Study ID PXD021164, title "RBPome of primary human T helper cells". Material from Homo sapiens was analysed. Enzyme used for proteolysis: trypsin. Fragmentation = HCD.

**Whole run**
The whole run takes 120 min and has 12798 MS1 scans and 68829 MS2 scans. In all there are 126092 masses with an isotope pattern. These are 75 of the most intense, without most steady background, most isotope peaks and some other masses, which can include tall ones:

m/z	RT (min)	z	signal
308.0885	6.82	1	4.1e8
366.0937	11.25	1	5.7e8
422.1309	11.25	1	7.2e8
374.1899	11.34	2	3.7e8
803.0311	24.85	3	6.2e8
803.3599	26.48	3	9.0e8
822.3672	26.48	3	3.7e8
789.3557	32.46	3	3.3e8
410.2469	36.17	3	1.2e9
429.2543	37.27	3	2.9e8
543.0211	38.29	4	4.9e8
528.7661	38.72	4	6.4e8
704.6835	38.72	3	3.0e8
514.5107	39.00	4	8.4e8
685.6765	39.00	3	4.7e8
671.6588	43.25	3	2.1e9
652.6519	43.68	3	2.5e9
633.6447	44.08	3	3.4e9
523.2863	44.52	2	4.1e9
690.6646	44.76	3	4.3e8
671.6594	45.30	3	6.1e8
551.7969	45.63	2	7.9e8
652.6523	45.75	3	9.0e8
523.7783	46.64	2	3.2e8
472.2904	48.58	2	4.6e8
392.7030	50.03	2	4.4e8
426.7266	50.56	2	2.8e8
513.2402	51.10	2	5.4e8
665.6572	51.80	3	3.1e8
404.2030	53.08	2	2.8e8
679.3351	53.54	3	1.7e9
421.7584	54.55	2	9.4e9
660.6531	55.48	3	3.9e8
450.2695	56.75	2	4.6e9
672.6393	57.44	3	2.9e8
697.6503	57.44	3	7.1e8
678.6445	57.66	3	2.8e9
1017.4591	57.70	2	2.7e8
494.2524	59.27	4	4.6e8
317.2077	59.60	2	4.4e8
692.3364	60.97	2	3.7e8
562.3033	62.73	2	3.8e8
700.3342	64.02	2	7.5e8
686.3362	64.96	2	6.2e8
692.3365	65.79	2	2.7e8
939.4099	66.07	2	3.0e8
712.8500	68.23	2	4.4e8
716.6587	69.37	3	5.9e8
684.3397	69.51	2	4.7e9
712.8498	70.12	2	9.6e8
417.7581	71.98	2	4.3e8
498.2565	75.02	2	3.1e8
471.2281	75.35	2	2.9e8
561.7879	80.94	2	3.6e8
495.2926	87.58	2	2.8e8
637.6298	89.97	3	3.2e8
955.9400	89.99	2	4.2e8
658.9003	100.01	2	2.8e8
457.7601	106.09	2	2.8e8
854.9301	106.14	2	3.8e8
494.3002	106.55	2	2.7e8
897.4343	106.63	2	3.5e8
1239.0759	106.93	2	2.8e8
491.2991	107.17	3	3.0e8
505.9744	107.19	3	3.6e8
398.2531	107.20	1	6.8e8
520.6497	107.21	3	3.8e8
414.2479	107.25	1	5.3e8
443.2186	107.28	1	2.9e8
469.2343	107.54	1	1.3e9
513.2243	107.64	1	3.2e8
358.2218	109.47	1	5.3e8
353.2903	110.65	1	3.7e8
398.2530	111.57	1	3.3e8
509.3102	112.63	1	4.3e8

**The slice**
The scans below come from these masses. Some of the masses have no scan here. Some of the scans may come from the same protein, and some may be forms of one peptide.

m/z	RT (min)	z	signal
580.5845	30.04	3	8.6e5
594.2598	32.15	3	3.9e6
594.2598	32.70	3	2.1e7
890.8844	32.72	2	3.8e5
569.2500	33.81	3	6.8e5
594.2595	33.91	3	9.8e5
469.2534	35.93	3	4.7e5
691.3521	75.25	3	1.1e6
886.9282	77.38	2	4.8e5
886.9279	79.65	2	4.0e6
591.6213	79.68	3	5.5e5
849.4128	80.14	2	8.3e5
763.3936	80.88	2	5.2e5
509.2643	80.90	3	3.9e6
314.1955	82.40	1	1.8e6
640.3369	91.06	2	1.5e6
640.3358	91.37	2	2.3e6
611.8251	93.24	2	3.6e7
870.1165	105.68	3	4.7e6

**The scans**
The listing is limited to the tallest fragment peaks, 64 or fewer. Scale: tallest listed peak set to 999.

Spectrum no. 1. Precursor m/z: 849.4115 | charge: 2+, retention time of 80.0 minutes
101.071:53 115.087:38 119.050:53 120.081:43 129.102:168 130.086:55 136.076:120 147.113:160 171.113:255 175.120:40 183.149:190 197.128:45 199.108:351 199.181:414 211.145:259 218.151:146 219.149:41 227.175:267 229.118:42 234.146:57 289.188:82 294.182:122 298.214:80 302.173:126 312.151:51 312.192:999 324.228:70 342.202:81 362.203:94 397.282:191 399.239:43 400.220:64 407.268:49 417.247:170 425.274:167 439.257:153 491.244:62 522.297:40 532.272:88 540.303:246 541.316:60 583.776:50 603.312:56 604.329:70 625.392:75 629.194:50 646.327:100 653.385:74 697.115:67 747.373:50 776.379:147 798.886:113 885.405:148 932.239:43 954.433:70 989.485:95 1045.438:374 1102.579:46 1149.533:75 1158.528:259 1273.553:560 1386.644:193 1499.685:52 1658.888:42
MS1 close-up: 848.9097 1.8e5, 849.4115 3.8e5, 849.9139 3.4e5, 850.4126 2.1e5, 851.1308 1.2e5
Explained peaks: imm. Q 101.07, y1-H2O 129.10, y1-NH3 130.09, y1 147.11, a2 171.11, int(PL-CO) 183.15, b2 199.11, int(LI-CO) 199.18, int(PL) 211.15, y2 218.15, int(LI) 227.18, int(ID) 229.12, y3 289.19, b3-H2O 294.18, b3 312.19, int(PLI) 324.23, int(LID) 342.20, a4 397.28, y4-NH3 400.22, b4-H2O 407.27, y4 417.25, b4 425.27, int(PLID) 439.26, b5-H2O 522.30, y5 532.27, b5 540.30, y6 603.31, a6 625.39, b6 653.39, y15^2+ 798.89, y9 885.41, y10 1045.44, b11-NH3 1149.53, y11 1158.53, y12 1273.55, y13 1386.64
Proposed peptides:
1. TPLIDLC[+57.0215]D[-18.0106]GQADQAAK	85%
2. anything else	15%
Protein: Constitutive coactivator of PPAR-gamma-like protein 1 (FAM120A, Q9NZB2)

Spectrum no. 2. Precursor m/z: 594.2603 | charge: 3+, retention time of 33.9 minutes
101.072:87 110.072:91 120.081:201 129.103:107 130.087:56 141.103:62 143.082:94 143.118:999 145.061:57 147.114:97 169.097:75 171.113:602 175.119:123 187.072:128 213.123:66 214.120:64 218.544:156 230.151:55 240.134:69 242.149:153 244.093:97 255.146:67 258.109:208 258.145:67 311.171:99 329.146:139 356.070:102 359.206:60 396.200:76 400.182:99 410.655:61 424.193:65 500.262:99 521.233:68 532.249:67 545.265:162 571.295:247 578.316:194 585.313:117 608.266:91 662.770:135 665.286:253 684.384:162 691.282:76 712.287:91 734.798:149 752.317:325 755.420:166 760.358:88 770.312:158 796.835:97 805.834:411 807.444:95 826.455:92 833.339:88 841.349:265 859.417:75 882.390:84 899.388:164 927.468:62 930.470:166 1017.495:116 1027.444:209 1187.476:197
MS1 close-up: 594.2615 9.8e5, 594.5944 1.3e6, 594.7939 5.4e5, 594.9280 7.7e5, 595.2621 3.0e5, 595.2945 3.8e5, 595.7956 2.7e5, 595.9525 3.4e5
Explained peaks: imm. H 110.07, imm. F 120.08, int(AA) 143.08, a2 143.12, int(SG) 145.06, b2 171.11, y1 175.12, int(AAA) 214.12, b3 242.15, y4 521.23, y5 608.27, y12^2+ 662.77, y6 665.29, y13^2+ 691.28, y14^2+ 734.80, y7 752.32, y15^2+ 770.31, y16-H2O^2+ 796.84, y16^2+ 805.83, y17^2+ 841.35, b10 882.39, y8 899.39, y10 1027.44, y11 1187.48
Proposed peptides:
1. VAAASGHC[+57.0215]GAFSGSD[+57.0215]SSR	70%
2. anything else	30%
Protein: Constitutive coactivator of PPAR-gamma-like protein 1 (FAM120A, Q9NZB2), if the peptide is right

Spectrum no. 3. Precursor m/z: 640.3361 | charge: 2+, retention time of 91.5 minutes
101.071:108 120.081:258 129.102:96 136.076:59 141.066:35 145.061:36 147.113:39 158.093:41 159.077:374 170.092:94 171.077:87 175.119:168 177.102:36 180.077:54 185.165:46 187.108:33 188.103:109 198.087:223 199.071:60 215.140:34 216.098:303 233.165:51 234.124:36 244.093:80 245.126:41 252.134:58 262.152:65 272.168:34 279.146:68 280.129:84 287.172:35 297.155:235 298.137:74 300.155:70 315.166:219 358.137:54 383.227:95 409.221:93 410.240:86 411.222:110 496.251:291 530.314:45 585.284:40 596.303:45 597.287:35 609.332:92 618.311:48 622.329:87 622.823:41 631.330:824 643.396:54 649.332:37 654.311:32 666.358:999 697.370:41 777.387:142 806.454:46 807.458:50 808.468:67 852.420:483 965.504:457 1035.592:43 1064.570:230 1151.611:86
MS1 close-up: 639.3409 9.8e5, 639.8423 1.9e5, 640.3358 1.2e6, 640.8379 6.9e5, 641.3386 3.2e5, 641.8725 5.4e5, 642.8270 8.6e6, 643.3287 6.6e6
Explained peaks: a1 101.07, imm. F 120.08, y1-NH3 158.09, y1 175.12, int(SV) 187.11, a2 188.10, b2-H2O 198.09, b2-NH3 199.07, b2 216.10, int(E[+57.0215]G) 244.09, y2-NH3 245.13, y2 262.15, a3 287.17, b3-H2O 297.16, b3-NH3 298.14, int(LE[+57.0215]) 300.16, b3 315.17, y3 409.22, b4-H2O 410.24, b4-NH3 411.22, y4 496.25, b5-H2O 596.30, b5-NH3 597.29, y5 609.33, p-H2O^2+ 631.33, y6-NH3 649.33, b6-NH3 654.31, y6 666.36, y7 852.42, y8 965.50, y9 1064.57, y10 1151.61
Proposed peptides:
1. QSVLE[+57.0215]GLSFSR	90%
Protein: Constitutive coactivator of PPAR-gamma-like protein 1 (FAM120A, Q9NZB2)

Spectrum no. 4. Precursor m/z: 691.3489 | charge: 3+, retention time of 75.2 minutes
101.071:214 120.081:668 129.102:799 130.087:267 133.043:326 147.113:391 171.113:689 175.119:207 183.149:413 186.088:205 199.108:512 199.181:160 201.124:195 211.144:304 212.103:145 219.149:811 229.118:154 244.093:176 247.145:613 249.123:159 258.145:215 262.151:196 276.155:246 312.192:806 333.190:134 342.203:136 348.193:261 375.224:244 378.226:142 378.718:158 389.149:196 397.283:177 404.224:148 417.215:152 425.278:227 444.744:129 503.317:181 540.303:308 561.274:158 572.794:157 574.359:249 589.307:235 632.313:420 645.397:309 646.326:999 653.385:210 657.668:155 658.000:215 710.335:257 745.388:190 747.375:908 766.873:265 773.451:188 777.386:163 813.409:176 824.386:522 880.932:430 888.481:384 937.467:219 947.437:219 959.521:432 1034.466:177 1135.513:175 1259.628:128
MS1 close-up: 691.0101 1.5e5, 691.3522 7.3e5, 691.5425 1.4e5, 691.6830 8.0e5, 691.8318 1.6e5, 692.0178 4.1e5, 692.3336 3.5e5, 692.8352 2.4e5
Against scan 1, this peptide measures about 374.22 Da heavier. The peaks in common include scan 1's b2, b3, b4, b5, b6 and y1. Moved by the same mass: scan 1's y9 to 1259.63 (y12 here).
Explained peaks: imm. Q 101.07, y1-H2O 129.10, y1-NH3 130.09, imm. C(cam) 133.04, y1 147.11, a2 171.11, int(PL-CO) 183.15, int(GQ) 186.09, b2 199.11, int(ID-CO) 201.12, int(PL) 211.14, int(ID) 229.12, int(DQ) 244.09, y2-H2O 258.15, y2 276.16, b3 312.19, int(LID) 342.20, y3 375.22, y7-H2O^2+ 378.23, y7-NH3^2+ 378.72, int(DLC[+57.0215]) 389.15, a4 397.28, b4 425.28, y8^2+ 444.74, y4 503.32, b5 540.30, y11^2+ 572.79, y5 574.36, y6 645.40, b6 653.39, y18^3+ 657.67, y18^3+ isotope 658.00, y13^2+ 710.34, y14^2+ 766.87, y7 773.45, b7 813.41, y15^2+ 824.39, y16^2+ 880.93, y8 888.48, y17^2+ 937.47, y9 959.52, y12 1259.63
Proposed peptides:
1. TPLIDLC[+57.0215]DGQADQAAKVEK	99%
Protein: Constitutive coactivator of PPAR-gamma-like protein 1 (FAM120A, Q9NZB2)

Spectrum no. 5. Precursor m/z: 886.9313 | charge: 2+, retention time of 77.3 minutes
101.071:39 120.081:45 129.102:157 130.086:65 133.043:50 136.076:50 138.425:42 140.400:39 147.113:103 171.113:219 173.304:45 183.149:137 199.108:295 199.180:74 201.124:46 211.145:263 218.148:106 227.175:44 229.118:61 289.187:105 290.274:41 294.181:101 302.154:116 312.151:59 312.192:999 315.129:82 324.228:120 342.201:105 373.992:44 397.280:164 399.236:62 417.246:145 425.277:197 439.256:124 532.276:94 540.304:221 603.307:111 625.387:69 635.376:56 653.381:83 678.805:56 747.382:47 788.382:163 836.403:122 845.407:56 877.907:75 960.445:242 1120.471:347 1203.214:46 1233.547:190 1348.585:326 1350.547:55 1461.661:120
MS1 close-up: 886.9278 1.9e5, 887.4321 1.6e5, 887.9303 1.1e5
Relative to scan 1, the neutral mass is about 75.04 Da heavier. Shared peaks include scan 1's b5, b6, y1, y2, y3, y4, y5 and y6. Moved by the same mass: that scan's y9 to 960.45, y10 to 1120.47, y11 to 1233.55, y12 to 1348.59, y13 to 1461.66.
Explained peaks: imm. Q 101.07, y1-H2O 129.10, y1-NH3 130.09, imm. C(cam) 133.04, y1 147.11, a2 171.11, int(PL-CO) 183.15, b2 199.11, int(LI-CO) 199.18, y2-NH3 201.12, int(PL) 211.15, y2 218.15, int(LI) 227.18, int(ID) 229.12, y3 289.19, b3-H2O 294.18, b3 312.19, int(QAD) 315.13, int(PLI) 324.23, int(LID) 342.20, a4 397.28, y4-H2O 399.24, y4 417.25, b4 425.28, int(PLID) 439.26, y5 532.28, b5 540.30, y6 603.31, b6-H2O 635.38, b6 653.38, y8 788.38, y15^2+ 836.40, y9 960.45, y10 1120.47, y11 1233.55, y12 1348.59, y13 1461.66
Proposed peptides:
1. TPLIDLC[+57.0215]D[+57.0215]GQADQAAK	70%
2. anything else	30%
Protein: Constitutive coactivator of PPAR-gamma-like protein 1 (FAM120A, Q9NZB2), if the peptide is right

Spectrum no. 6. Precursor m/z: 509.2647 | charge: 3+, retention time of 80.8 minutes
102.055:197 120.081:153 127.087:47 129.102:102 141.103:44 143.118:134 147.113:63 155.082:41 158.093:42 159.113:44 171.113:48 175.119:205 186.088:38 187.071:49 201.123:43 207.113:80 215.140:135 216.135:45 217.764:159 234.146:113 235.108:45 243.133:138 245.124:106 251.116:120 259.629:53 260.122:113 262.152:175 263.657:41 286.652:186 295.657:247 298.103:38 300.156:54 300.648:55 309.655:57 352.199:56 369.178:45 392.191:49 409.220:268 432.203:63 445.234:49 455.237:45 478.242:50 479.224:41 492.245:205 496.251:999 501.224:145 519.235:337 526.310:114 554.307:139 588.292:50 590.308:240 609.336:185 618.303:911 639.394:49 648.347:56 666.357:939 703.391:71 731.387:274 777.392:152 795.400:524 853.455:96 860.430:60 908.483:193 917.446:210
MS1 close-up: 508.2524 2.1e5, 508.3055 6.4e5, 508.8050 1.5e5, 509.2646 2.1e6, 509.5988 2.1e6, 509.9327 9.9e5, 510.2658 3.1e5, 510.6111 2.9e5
Relative to scan 3, this peptide measures about 246.11 Da heavier. Shared peaks include that scan's y1, y2, y3, y4, y5 and y6.
Explained peaks: imm. E 102.06, imm. F 120.08, int(GL-CO) 143.12, y1-NH3 158.09, int(GL) 171.11, y1 175.12, int(EG) 187.07, int(LS) 201.12, int(SF-CO) 207.11, int(LE-CO) 215.14, int(SF) 235.11, int(LE) 243.13, y2-NH3 245.12, b4-H2O^2+ 251.12, b4^2+ 260.12, y2 262.15, int(LEG) 300.16, b5-H2O^2+ 300.65, b5^2+ 309.66, y3-NH3 392.19, y3 409.22, b3 432.20, b4-CH4SO 455.24, y4-H2O 478.24, y4-NH3 479.22, y4 496.25, b4-H2O 501.22, b4 519.24, b5-CH4SO 554.31, a5 590.31, y5 609.34, b5 618.30, y6-H2O 648.35, y6 666.36, a6 703.39, b6 731.39, y7-H2O 777.39, y7 795.40, b8-CH4SO 853.46, b7 860.43, y8 908.48, b8 917.45
Proposed peptides:
1. M[+15.9949]RQSVLEGLSFSR	99%
Protein: Constitutive coactivator of PPAR-gamma-like protein 1 (FAM120A, Q9NZB2)

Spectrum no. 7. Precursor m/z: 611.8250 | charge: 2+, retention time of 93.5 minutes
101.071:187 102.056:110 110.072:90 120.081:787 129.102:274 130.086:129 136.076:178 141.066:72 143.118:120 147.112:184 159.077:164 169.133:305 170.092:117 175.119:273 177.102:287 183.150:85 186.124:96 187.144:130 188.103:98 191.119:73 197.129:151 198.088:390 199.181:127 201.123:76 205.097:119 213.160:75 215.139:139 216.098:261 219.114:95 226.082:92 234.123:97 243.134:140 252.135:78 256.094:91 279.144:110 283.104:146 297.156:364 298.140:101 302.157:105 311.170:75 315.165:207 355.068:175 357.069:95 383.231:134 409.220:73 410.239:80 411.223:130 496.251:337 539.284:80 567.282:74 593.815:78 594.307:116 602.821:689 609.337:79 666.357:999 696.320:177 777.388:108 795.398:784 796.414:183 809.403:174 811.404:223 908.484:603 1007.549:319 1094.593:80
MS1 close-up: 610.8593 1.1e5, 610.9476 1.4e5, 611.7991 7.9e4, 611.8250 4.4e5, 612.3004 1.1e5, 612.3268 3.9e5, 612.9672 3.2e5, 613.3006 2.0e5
Against scan 3, this peptide measures about 57.02 Da lighter. Shared peaks include that scan's b2, b3, y1, y3, y4, y5 and y6. Moved by the same mass: that scan's y7 to 795.40, y8 to 908.48, y9 to 1007.55, y10 to 1094.59.
Explained peaks: a1 101.07, imm. E 102.06, imm. F 120.08, y1 175.12, a2 188.10, b2-H2O 198.09, int(LS) 201.12, int(VL) 213.16, int(LE-CO) 215.14, b2 216.10, int(LE) 243.13, b3-H2O 297.16, b3-NH3 298.14, b3 315.17, y3 409.22, b4-H2O 410.24, b4-NH3 411.22, y4 496.25, b5-H2O 539.28, p-H2O^2+ 602.82, y5 609.34, y6 666.36, y7-H2O 777.39, y7 795.40, b8-H2O 796.41, y8 908.48, y9 1007.55, y10 1094.59
Proposed peptides:
1. QSVLEGLSFSR	99%
Protein: Constitutive coactivator of PPAR-gamma-like protein 1 (FAM120A, Q9NZB2)

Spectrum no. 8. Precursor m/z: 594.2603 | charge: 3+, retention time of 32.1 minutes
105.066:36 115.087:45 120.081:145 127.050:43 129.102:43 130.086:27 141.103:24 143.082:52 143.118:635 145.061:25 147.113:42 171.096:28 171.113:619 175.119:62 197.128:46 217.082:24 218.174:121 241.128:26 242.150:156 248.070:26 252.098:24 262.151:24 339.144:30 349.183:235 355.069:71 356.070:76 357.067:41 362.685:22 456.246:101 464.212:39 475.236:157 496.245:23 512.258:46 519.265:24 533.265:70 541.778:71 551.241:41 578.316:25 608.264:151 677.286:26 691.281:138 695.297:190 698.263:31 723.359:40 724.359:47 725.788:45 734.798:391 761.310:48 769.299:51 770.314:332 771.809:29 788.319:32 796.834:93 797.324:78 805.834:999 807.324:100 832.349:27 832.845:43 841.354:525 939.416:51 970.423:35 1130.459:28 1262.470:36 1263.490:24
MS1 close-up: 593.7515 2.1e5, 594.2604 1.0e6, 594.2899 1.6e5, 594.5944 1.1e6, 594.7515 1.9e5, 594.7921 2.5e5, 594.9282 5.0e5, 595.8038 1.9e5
Explained peaks: int(AA-CO) 115.09, imm. F 120.08, int(SG-H2O) 127.05, int(AA) 143.08, a2 143.12, int(SG) 145.06, b2 171.11, y1 175.12, b3 242.15, y2 262.15, y7-H2O^2+ 339.14, y3 349.18, y4 464.21, y5 551.24, y6 608.26, y7-H2O 677.29, y13^2+ 691.28, y7 695.30, y14-H2O^2+ 725.79, y14^2+ 734.80, y15-H2O^2+ 761.31, y15^2+ 770.31, y16-H2O^2+ 796.83, y16-NH3^2+ 797.32, y16^2+ 805.83, y17-H2O^2+ 832.35, y17-NH3^2+ 832.85, y17^2+ 841.35, b10 939.42, y10 970.42, y11 1130.46
Proposed peptides:
1. VAAASGH[+57.0215]C[+57.0215]GAFSGSDSSR	70%
2. anything else	30%
Protein: Constitutive coactivator of PPAR-gamma-like protein 1 (FAM120A, Q9NZB2), if the peptide is right

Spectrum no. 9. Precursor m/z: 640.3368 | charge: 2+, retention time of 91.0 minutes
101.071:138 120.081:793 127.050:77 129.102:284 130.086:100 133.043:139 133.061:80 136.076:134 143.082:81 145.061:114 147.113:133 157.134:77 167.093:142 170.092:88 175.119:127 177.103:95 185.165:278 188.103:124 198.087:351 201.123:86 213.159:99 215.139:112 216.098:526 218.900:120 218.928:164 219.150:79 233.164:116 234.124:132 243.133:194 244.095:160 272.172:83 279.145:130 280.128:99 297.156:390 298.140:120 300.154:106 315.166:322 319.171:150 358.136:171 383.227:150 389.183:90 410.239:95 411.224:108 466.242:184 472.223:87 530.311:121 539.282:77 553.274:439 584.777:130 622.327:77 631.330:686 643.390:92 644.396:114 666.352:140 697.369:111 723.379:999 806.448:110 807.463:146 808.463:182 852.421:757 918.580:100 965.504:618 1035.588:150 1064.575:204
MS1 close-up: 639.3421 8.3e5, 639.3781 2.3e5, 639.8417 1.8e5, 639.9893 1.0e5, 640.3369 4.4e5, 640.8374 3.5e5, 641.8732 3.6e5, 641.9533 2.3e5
Same neutral mass and time as scan 3, whose b2, b3, y6, y7, y8 and y9 are here too. So it is probably the same peptide, though this scan can't settle it alone.
Explained peaks: none made
Proposed peptides: no confident match

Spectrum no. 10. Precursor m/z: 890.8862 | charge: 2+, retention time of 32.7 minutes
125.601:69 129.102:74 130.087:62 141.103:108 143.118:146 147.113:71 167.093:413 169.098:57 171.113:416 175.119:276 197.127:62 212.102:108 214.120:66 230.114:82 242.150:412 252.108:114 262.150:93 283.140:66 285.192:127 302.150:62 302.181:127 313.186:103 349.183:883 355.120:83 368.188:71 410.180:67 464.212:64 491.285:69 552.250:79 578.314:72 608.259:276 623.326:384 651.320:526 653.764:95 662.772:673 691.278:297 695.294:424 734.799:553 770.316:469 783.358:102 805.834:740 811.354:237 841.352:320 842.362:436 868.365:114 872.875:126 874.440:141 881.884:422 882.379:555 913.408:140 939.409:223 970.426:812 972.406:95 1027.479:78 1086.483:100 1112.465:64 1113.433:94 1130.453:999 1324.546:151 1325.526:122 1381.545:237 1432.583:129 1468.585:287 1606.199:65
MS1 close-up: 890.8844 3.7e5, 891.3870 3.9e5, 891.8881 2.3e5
Explained peaks: a2 143.12, b2 171.11, y1 175.12, int(AAS-H2O) 212.10, int(AAA) 214.12, int(AAS) 230.11, b3 242.15, int(GH[+57.0215]) 252.11, y2 262.15, a4 285.19, b4 313.19, y3 349.18, int(H[+57.0215]C[+57.0215]) 355.12, int(ASGH[+57.0215]) 410.18, y4 464.21, y6 608.26, a7 623.33, b7 651.32, y12-H2O^2+ 653.76, y12^2+ 662.77, y13^2+ 691.28, y7 695.29, y14^2+ 734.80, y15^2+ 770.32, a8 783.36, y16^2+ 805.83, b8 811.35, y17^2+ 841.35, y8 842.36, b9 868.37, p-H2O^2+ 881.88, p-NH3^2+ 882.38, y9 913.41, b10 939.41, y10 970.43, b11 1086.48, y11-NH3 1113.43, y11 1130.45, y12 1324.55, y13 1381.55, b15 1432.58, y14 1468.59
Proposed peptides:
1. VAAASGH[+57.0215]C[+57.0215]GAFSGSDSSR	90%
Protein: Constitutive coactivator of PPAR-gamma-like protein 1 (FAM120A, Q9NZB2)

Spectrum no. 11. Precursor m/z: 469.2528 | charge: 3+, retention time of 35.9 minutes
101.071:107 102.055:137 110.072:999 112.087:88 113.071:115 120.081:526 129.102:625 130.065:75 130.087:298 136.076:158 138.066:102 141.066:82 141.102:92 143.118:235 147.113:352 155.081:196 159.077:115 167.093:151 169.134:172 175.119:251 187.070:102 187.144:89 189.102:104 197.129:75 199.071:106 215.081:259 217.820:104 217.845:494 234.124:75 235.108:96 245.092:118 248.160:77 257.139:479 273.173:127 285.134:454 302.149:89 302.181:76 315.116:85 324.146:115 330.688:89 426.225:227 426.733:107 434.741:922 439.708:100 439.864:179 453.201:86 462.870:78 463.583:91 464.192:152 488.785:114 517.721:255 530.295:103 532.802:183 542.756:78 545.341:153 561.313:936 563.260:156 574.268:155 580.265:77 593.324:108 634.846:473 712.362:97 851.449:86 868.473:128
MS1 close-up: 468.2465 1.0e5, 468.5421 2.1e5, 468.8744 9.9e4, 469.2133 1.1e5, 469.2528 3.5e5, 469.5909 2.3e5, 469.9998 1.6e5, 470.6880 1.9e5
Explained peaks: imm. Q 101.07, imm. H 110.07, imm. R-NH3 112.09, imm. F 120.08, int(GP) 155.08, int(PV-CO) 169.13, y1 175.12, int(PV) 197.13, a2 257.14, b2 285.13, int(FGP) 302.15, b3-H2O 324.15, y8-NH3^2+ 426.23, y8^2+ 434.74, y10^2+ 532.80, y11^2+ 561.31, y12^2+ 634.85, y8-NH3 851.45, y8 868.47
Proposed peptides:
1. HFGPVPPSQGR[+14.0157]GR	35%
2. anything else	65%
Protein: Constitutive coactivator of PPAR-gamma-like protein 1 (FAM120A, Q9NZB2), if the peptide is right

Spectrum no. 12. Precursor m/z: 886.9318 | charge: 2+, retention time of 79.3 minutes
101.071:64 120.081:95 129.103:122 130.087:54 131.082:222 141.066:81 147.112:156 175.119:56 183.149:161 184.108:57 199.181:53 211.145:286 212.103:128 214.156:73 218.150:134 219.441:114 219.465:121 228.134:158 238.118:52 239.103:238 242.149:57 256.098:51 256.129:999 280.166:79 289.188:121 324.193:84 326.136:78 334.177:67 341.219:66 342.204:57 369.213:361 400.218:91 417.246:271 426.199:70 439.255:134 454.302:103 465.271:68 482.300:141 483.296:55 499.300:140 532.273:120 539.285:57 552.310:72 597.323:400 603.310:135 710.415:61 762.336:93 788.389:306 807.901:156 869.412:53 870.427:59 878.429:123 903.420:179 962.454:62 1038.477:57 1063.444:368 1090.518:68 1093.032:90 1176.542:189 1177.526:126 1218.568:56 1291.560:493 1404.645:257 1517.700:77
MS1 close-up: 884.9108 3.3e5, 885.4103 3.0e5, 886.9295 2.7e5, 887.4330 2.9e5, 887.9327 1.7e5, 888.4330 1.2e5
Relative to scan 1, the neutral mass is about 75.04 Da heavier. The peaks in common include that scan's y1, y2, y3, y4, y5 and y6.
Explained peaks: imm. Q 101.07, y1-H2O 129.10, y1-NH3 130.09, a1 131.08, y1 147.11, int(PL-CO) 183.15, int(PL) 211.15, y2 218.15, a2 228.13, b2-H2O 238.12, b2 256.13, y3 289.19, a3 341.22, int(LID) 342.20, b3 369.21, y4-NH3 400.22, y4 417.25, int(PLID) 439.26, a4 454.30, b4 482.30, y5 532.27, b5 597.32, y6 603.31, b6 710.42, y8 788.39, y15^2+ 807.90, b7 870.43, y9 903.42, y10 1063.44, y11 1176.54, y12 1291.56, y13 1404.65
Proposed peptides:
1. [+57.0215]-TPLIDLC[+57.0215]DGQADQAAK	85%
2. anything else	15%
Protein: Constitutive coactivator of PPAR-gamma-like protein 1 (FAM120A, Q9NZB2)

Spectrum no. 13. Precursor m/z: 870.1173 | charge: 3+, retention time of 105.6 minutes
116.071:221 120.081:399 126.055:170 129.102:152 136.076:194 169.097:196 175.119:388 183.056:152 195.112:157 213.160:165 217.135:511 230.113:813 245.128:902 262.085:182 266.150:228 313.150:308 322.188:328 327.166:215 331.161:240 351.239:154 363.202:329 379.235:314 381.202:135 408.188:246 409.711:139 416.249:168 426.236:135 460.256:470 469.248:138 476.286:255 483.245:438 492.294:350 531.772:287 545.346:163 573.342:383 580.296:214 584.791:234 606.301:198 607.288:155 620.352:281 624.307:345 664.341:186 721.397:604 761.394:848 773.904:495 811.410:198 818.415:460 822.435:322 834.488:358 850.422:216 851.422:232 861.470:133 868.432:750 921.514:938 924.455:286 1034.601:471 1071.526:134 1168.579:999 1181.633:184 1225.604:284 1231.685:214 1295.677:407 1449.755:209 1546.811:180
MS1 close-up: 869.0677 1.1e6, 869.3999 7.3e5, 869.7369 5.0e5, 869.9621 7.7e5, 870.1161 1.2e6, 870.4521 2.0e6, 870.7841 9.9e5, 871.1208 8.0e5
Explained peaks: imm. F 120.08, imm. Y 136.08, int(PA) 169.10, y1 175.12, int(PP) 195.11, int(ASA) 230.11, y4-NH3^2+ 245.13, int(PPA) 266.15, int(PASA) 327.17, int(PPPA) 363.20, int(PPAL) 379.24, y7^2+ 381.20, int(PPPPA) 460.26, int(PPPAL) 476.29, b8^2+ 483.25, b9^2+ 531.77, int(PPPPAL) 573.34, b10^2+ 580.30, y10^2+ 584.79, b5-H2O 606.30, b5-NH3 607.29, b5 624.31, y6 664.34, y7 761.39, y14^2+ 773.90, y15^2+ 822.44, b7-H2O 850.42, b7-H2O isotope 851.42, b7 868.43, y8 924.46, y9 1071.53, y10 1168.58, y13 1449.76, y14 1546.81
Proposed peptides:
1. QSH[+57.0215]TLPFPPPPALPFYPASAYPR	65%
2. [+57.0215]-QSHTLPFPPPPALPFYPASAYPR	5%
3. anything else	30%
Protein: Constitutive coactivator of PPAR-gamma-like protein 1 (FAM120A, Q9NZB2), if the peptide is right

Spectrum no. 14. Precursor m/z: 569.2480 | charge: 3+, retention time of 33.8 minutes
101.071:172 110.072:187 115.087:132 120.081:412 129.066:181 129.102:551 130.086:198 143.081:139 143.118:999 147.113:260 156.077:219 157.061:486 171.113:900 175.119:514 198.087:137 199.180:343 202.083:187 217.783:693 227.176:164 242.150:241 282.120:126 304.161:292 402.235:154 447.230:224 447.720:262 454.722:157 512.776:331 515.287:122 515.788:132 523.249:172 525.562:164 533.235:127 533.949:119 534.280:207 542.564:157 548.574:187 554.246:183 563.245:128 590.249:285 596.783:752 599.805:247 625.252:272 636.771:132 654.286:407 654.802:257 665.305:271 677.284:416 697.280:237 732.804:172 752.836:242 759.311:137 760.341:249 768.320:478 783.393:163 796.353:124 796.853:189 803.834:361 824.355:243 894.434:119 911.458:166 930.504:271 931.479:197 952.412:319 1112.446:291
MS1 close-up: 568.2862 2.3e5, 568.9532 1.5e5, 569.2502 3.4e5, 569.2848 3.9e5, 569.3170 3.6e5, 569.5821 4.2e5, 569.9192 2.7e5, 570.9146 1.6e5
Explained peaks: imm. H 110.07, imm. F 120.08, a2 143.12, b2 171.11, y1 175.12, b3 242.15, int(SGH) 282.12, y5 533.24, p-H2O^3+ 563.25, y6 590.25, y12^2+ 625.25, y7 677.28, y14^2+ 697.28, y15^2+ 732.80, y16-H2O^2+ 759.31, y16^2+ 768.32, y17^2+ 803.83, y8 824.36, y10 952.41, y11 1112.45
Proposed peptides:
1. VAAASGHC[+57.0215]GAFSGSD[-18.0106]SSR	45%
2. VAAASGHC[+57.0215]GAFSGS[-18.0106]DSSR	15%
3. VAAASGHC[+57.0215]GAFSGSDSS[-18.0106]R	15%
4. VAAASGHC[+57.0215]GAFSGSDS[-18.0106]SR	15%
Protein: Constitutive coactivator of PPAR-gamma-like protein 1 (FAM120A, Q9NZB2)

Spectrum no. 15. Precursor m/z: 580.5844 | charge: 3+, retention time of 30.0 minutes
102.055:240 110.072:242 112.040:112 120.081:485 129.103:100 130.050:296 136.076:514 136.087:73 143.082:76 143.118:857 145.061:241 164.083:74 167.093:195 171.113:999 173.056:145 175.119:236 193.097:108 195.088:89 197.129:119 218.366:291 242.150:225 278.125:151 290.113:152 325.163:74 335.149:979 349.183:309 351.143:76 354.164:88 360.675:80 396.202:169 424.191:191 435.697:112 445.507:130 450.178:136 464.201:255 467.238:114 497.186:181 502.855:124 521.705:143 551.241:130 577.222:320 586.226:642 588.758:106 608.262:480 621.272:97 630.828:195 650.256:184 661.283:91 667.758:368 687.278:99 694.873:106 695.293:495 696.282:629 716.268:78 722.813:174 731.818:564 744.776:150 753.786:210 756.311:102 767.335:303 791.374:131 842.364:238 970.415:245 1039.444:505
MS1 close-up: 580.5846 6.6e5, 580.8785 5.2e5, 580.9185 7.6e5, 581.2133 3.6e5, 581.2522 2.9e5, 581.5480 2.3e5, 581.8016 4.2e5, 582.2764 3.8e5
Against scan 10, this peptide measures about 41.03 Da lighter. The peaks in common include that scan's b2, b3, y1, y3, y6, y7, y8 and y10.
Explained peaks: imm. H 110.07, imm. F 120.08, a2 143.12, b2 171.11, y1 175.12, b3 242.15, y3 349.18, y5 551.24, y6 608.26, b15-H2O^2+ 687.28, y7 695.29, b15^2+ 696.28, y8 842.36, y10 970.42
Proposed peptides:
1. VAAASGH[+15.9949]C[+57.0215]GAFSGSDSSR	70%
2. anything else	30%
Protein: Constitutive coactivator of PPAR-gamma-like protein 1 (FAM120A, Q9NZB2), if the peptide is right

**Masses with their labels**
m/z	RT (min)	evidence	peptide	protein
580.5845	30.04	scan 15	VAAASGH[+15.9949]C[+57.0215]GAFSGSDSSR (uncertain)	FAM120A, if the peptide is right
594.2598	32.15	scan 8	VAAASGH[+57.0215]C[+57.0215]GAFSGSDSSR (uncertain)	FAM120A, if the peptide is right
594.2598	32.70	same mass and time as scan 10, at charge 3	VAAASGH[+57.0215]C[+57.0215]GAFSGSDSSR	FAM120A
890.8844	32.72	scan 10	VAAASGH[+57.0215]C[+57.0215]GAFSGSDSSR	FAM120A
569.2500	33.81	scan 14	VAAASGHC[+57.0215]GAFSGSD[-18.0106]SSR (site uncertain)	FAM120A
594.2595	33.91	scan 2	VAAASGHC[+57.0215]GAFSGSD[+57.0215]SSR (uncertain)	FAM120A, if the peptide is right
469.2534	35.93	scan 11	HFGPVPPSQGR[+14.0157]GR (only a guess)	FAM120A, if the peptide is right
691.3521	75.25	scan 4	TPLIDLC[+57.0215]DGQADQAAKVEK	FAM120A
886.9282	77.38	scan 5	TPLIDLC[+57.0215]D[+57.0215]GQADQAAK (uncertain)	FAM120A, if the peptide is right
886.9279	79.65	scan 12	[+57.0215]-TPLIDLC[+57.0215]DGQADQAAK	FAM120A
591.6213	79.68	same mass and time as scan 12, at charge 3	[+57.0215]-TPLIDLC[+57.0215]DGQADQAAK	FAM120A
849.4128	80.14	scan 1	TPLIDLC[+57.0215]D[-18.0106]GQADQAAK	FAM120A
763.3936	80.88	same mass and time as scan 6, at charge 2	M[+15.9949]RQSVLEGLSFSR	FAM120A
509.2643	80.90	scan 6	M[+15.9949]RQSVLEGLSFSR	FAM120A
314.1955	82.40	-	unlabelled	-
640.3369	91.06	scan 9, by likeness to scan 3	QSVLE[+57.0215]GLSFSR	FAM120A
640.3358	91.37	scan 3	QSVLE[+57.0215]GLSFSR	FAM120A
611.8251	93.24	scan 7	QSVLEGLSFSR	FAM120A
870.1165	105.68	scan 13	QSH[+57.0215]TLPFPPPPALPFYPASAYPR (uncertain)	FAM120A, if the peptide is right

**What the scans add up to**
- Scans 1, 3, 4, 6, 7, 10, 12 and 14: 5 peptides of Constitutive coactivator of PPAR-gamma-like protein 1 (FAM120A, Q9NZB2). These scans cover residues 819-850 and 912-929 of its 1118 residues. Scans 2, 5, 8, 11, 13 and 15 may belong here too.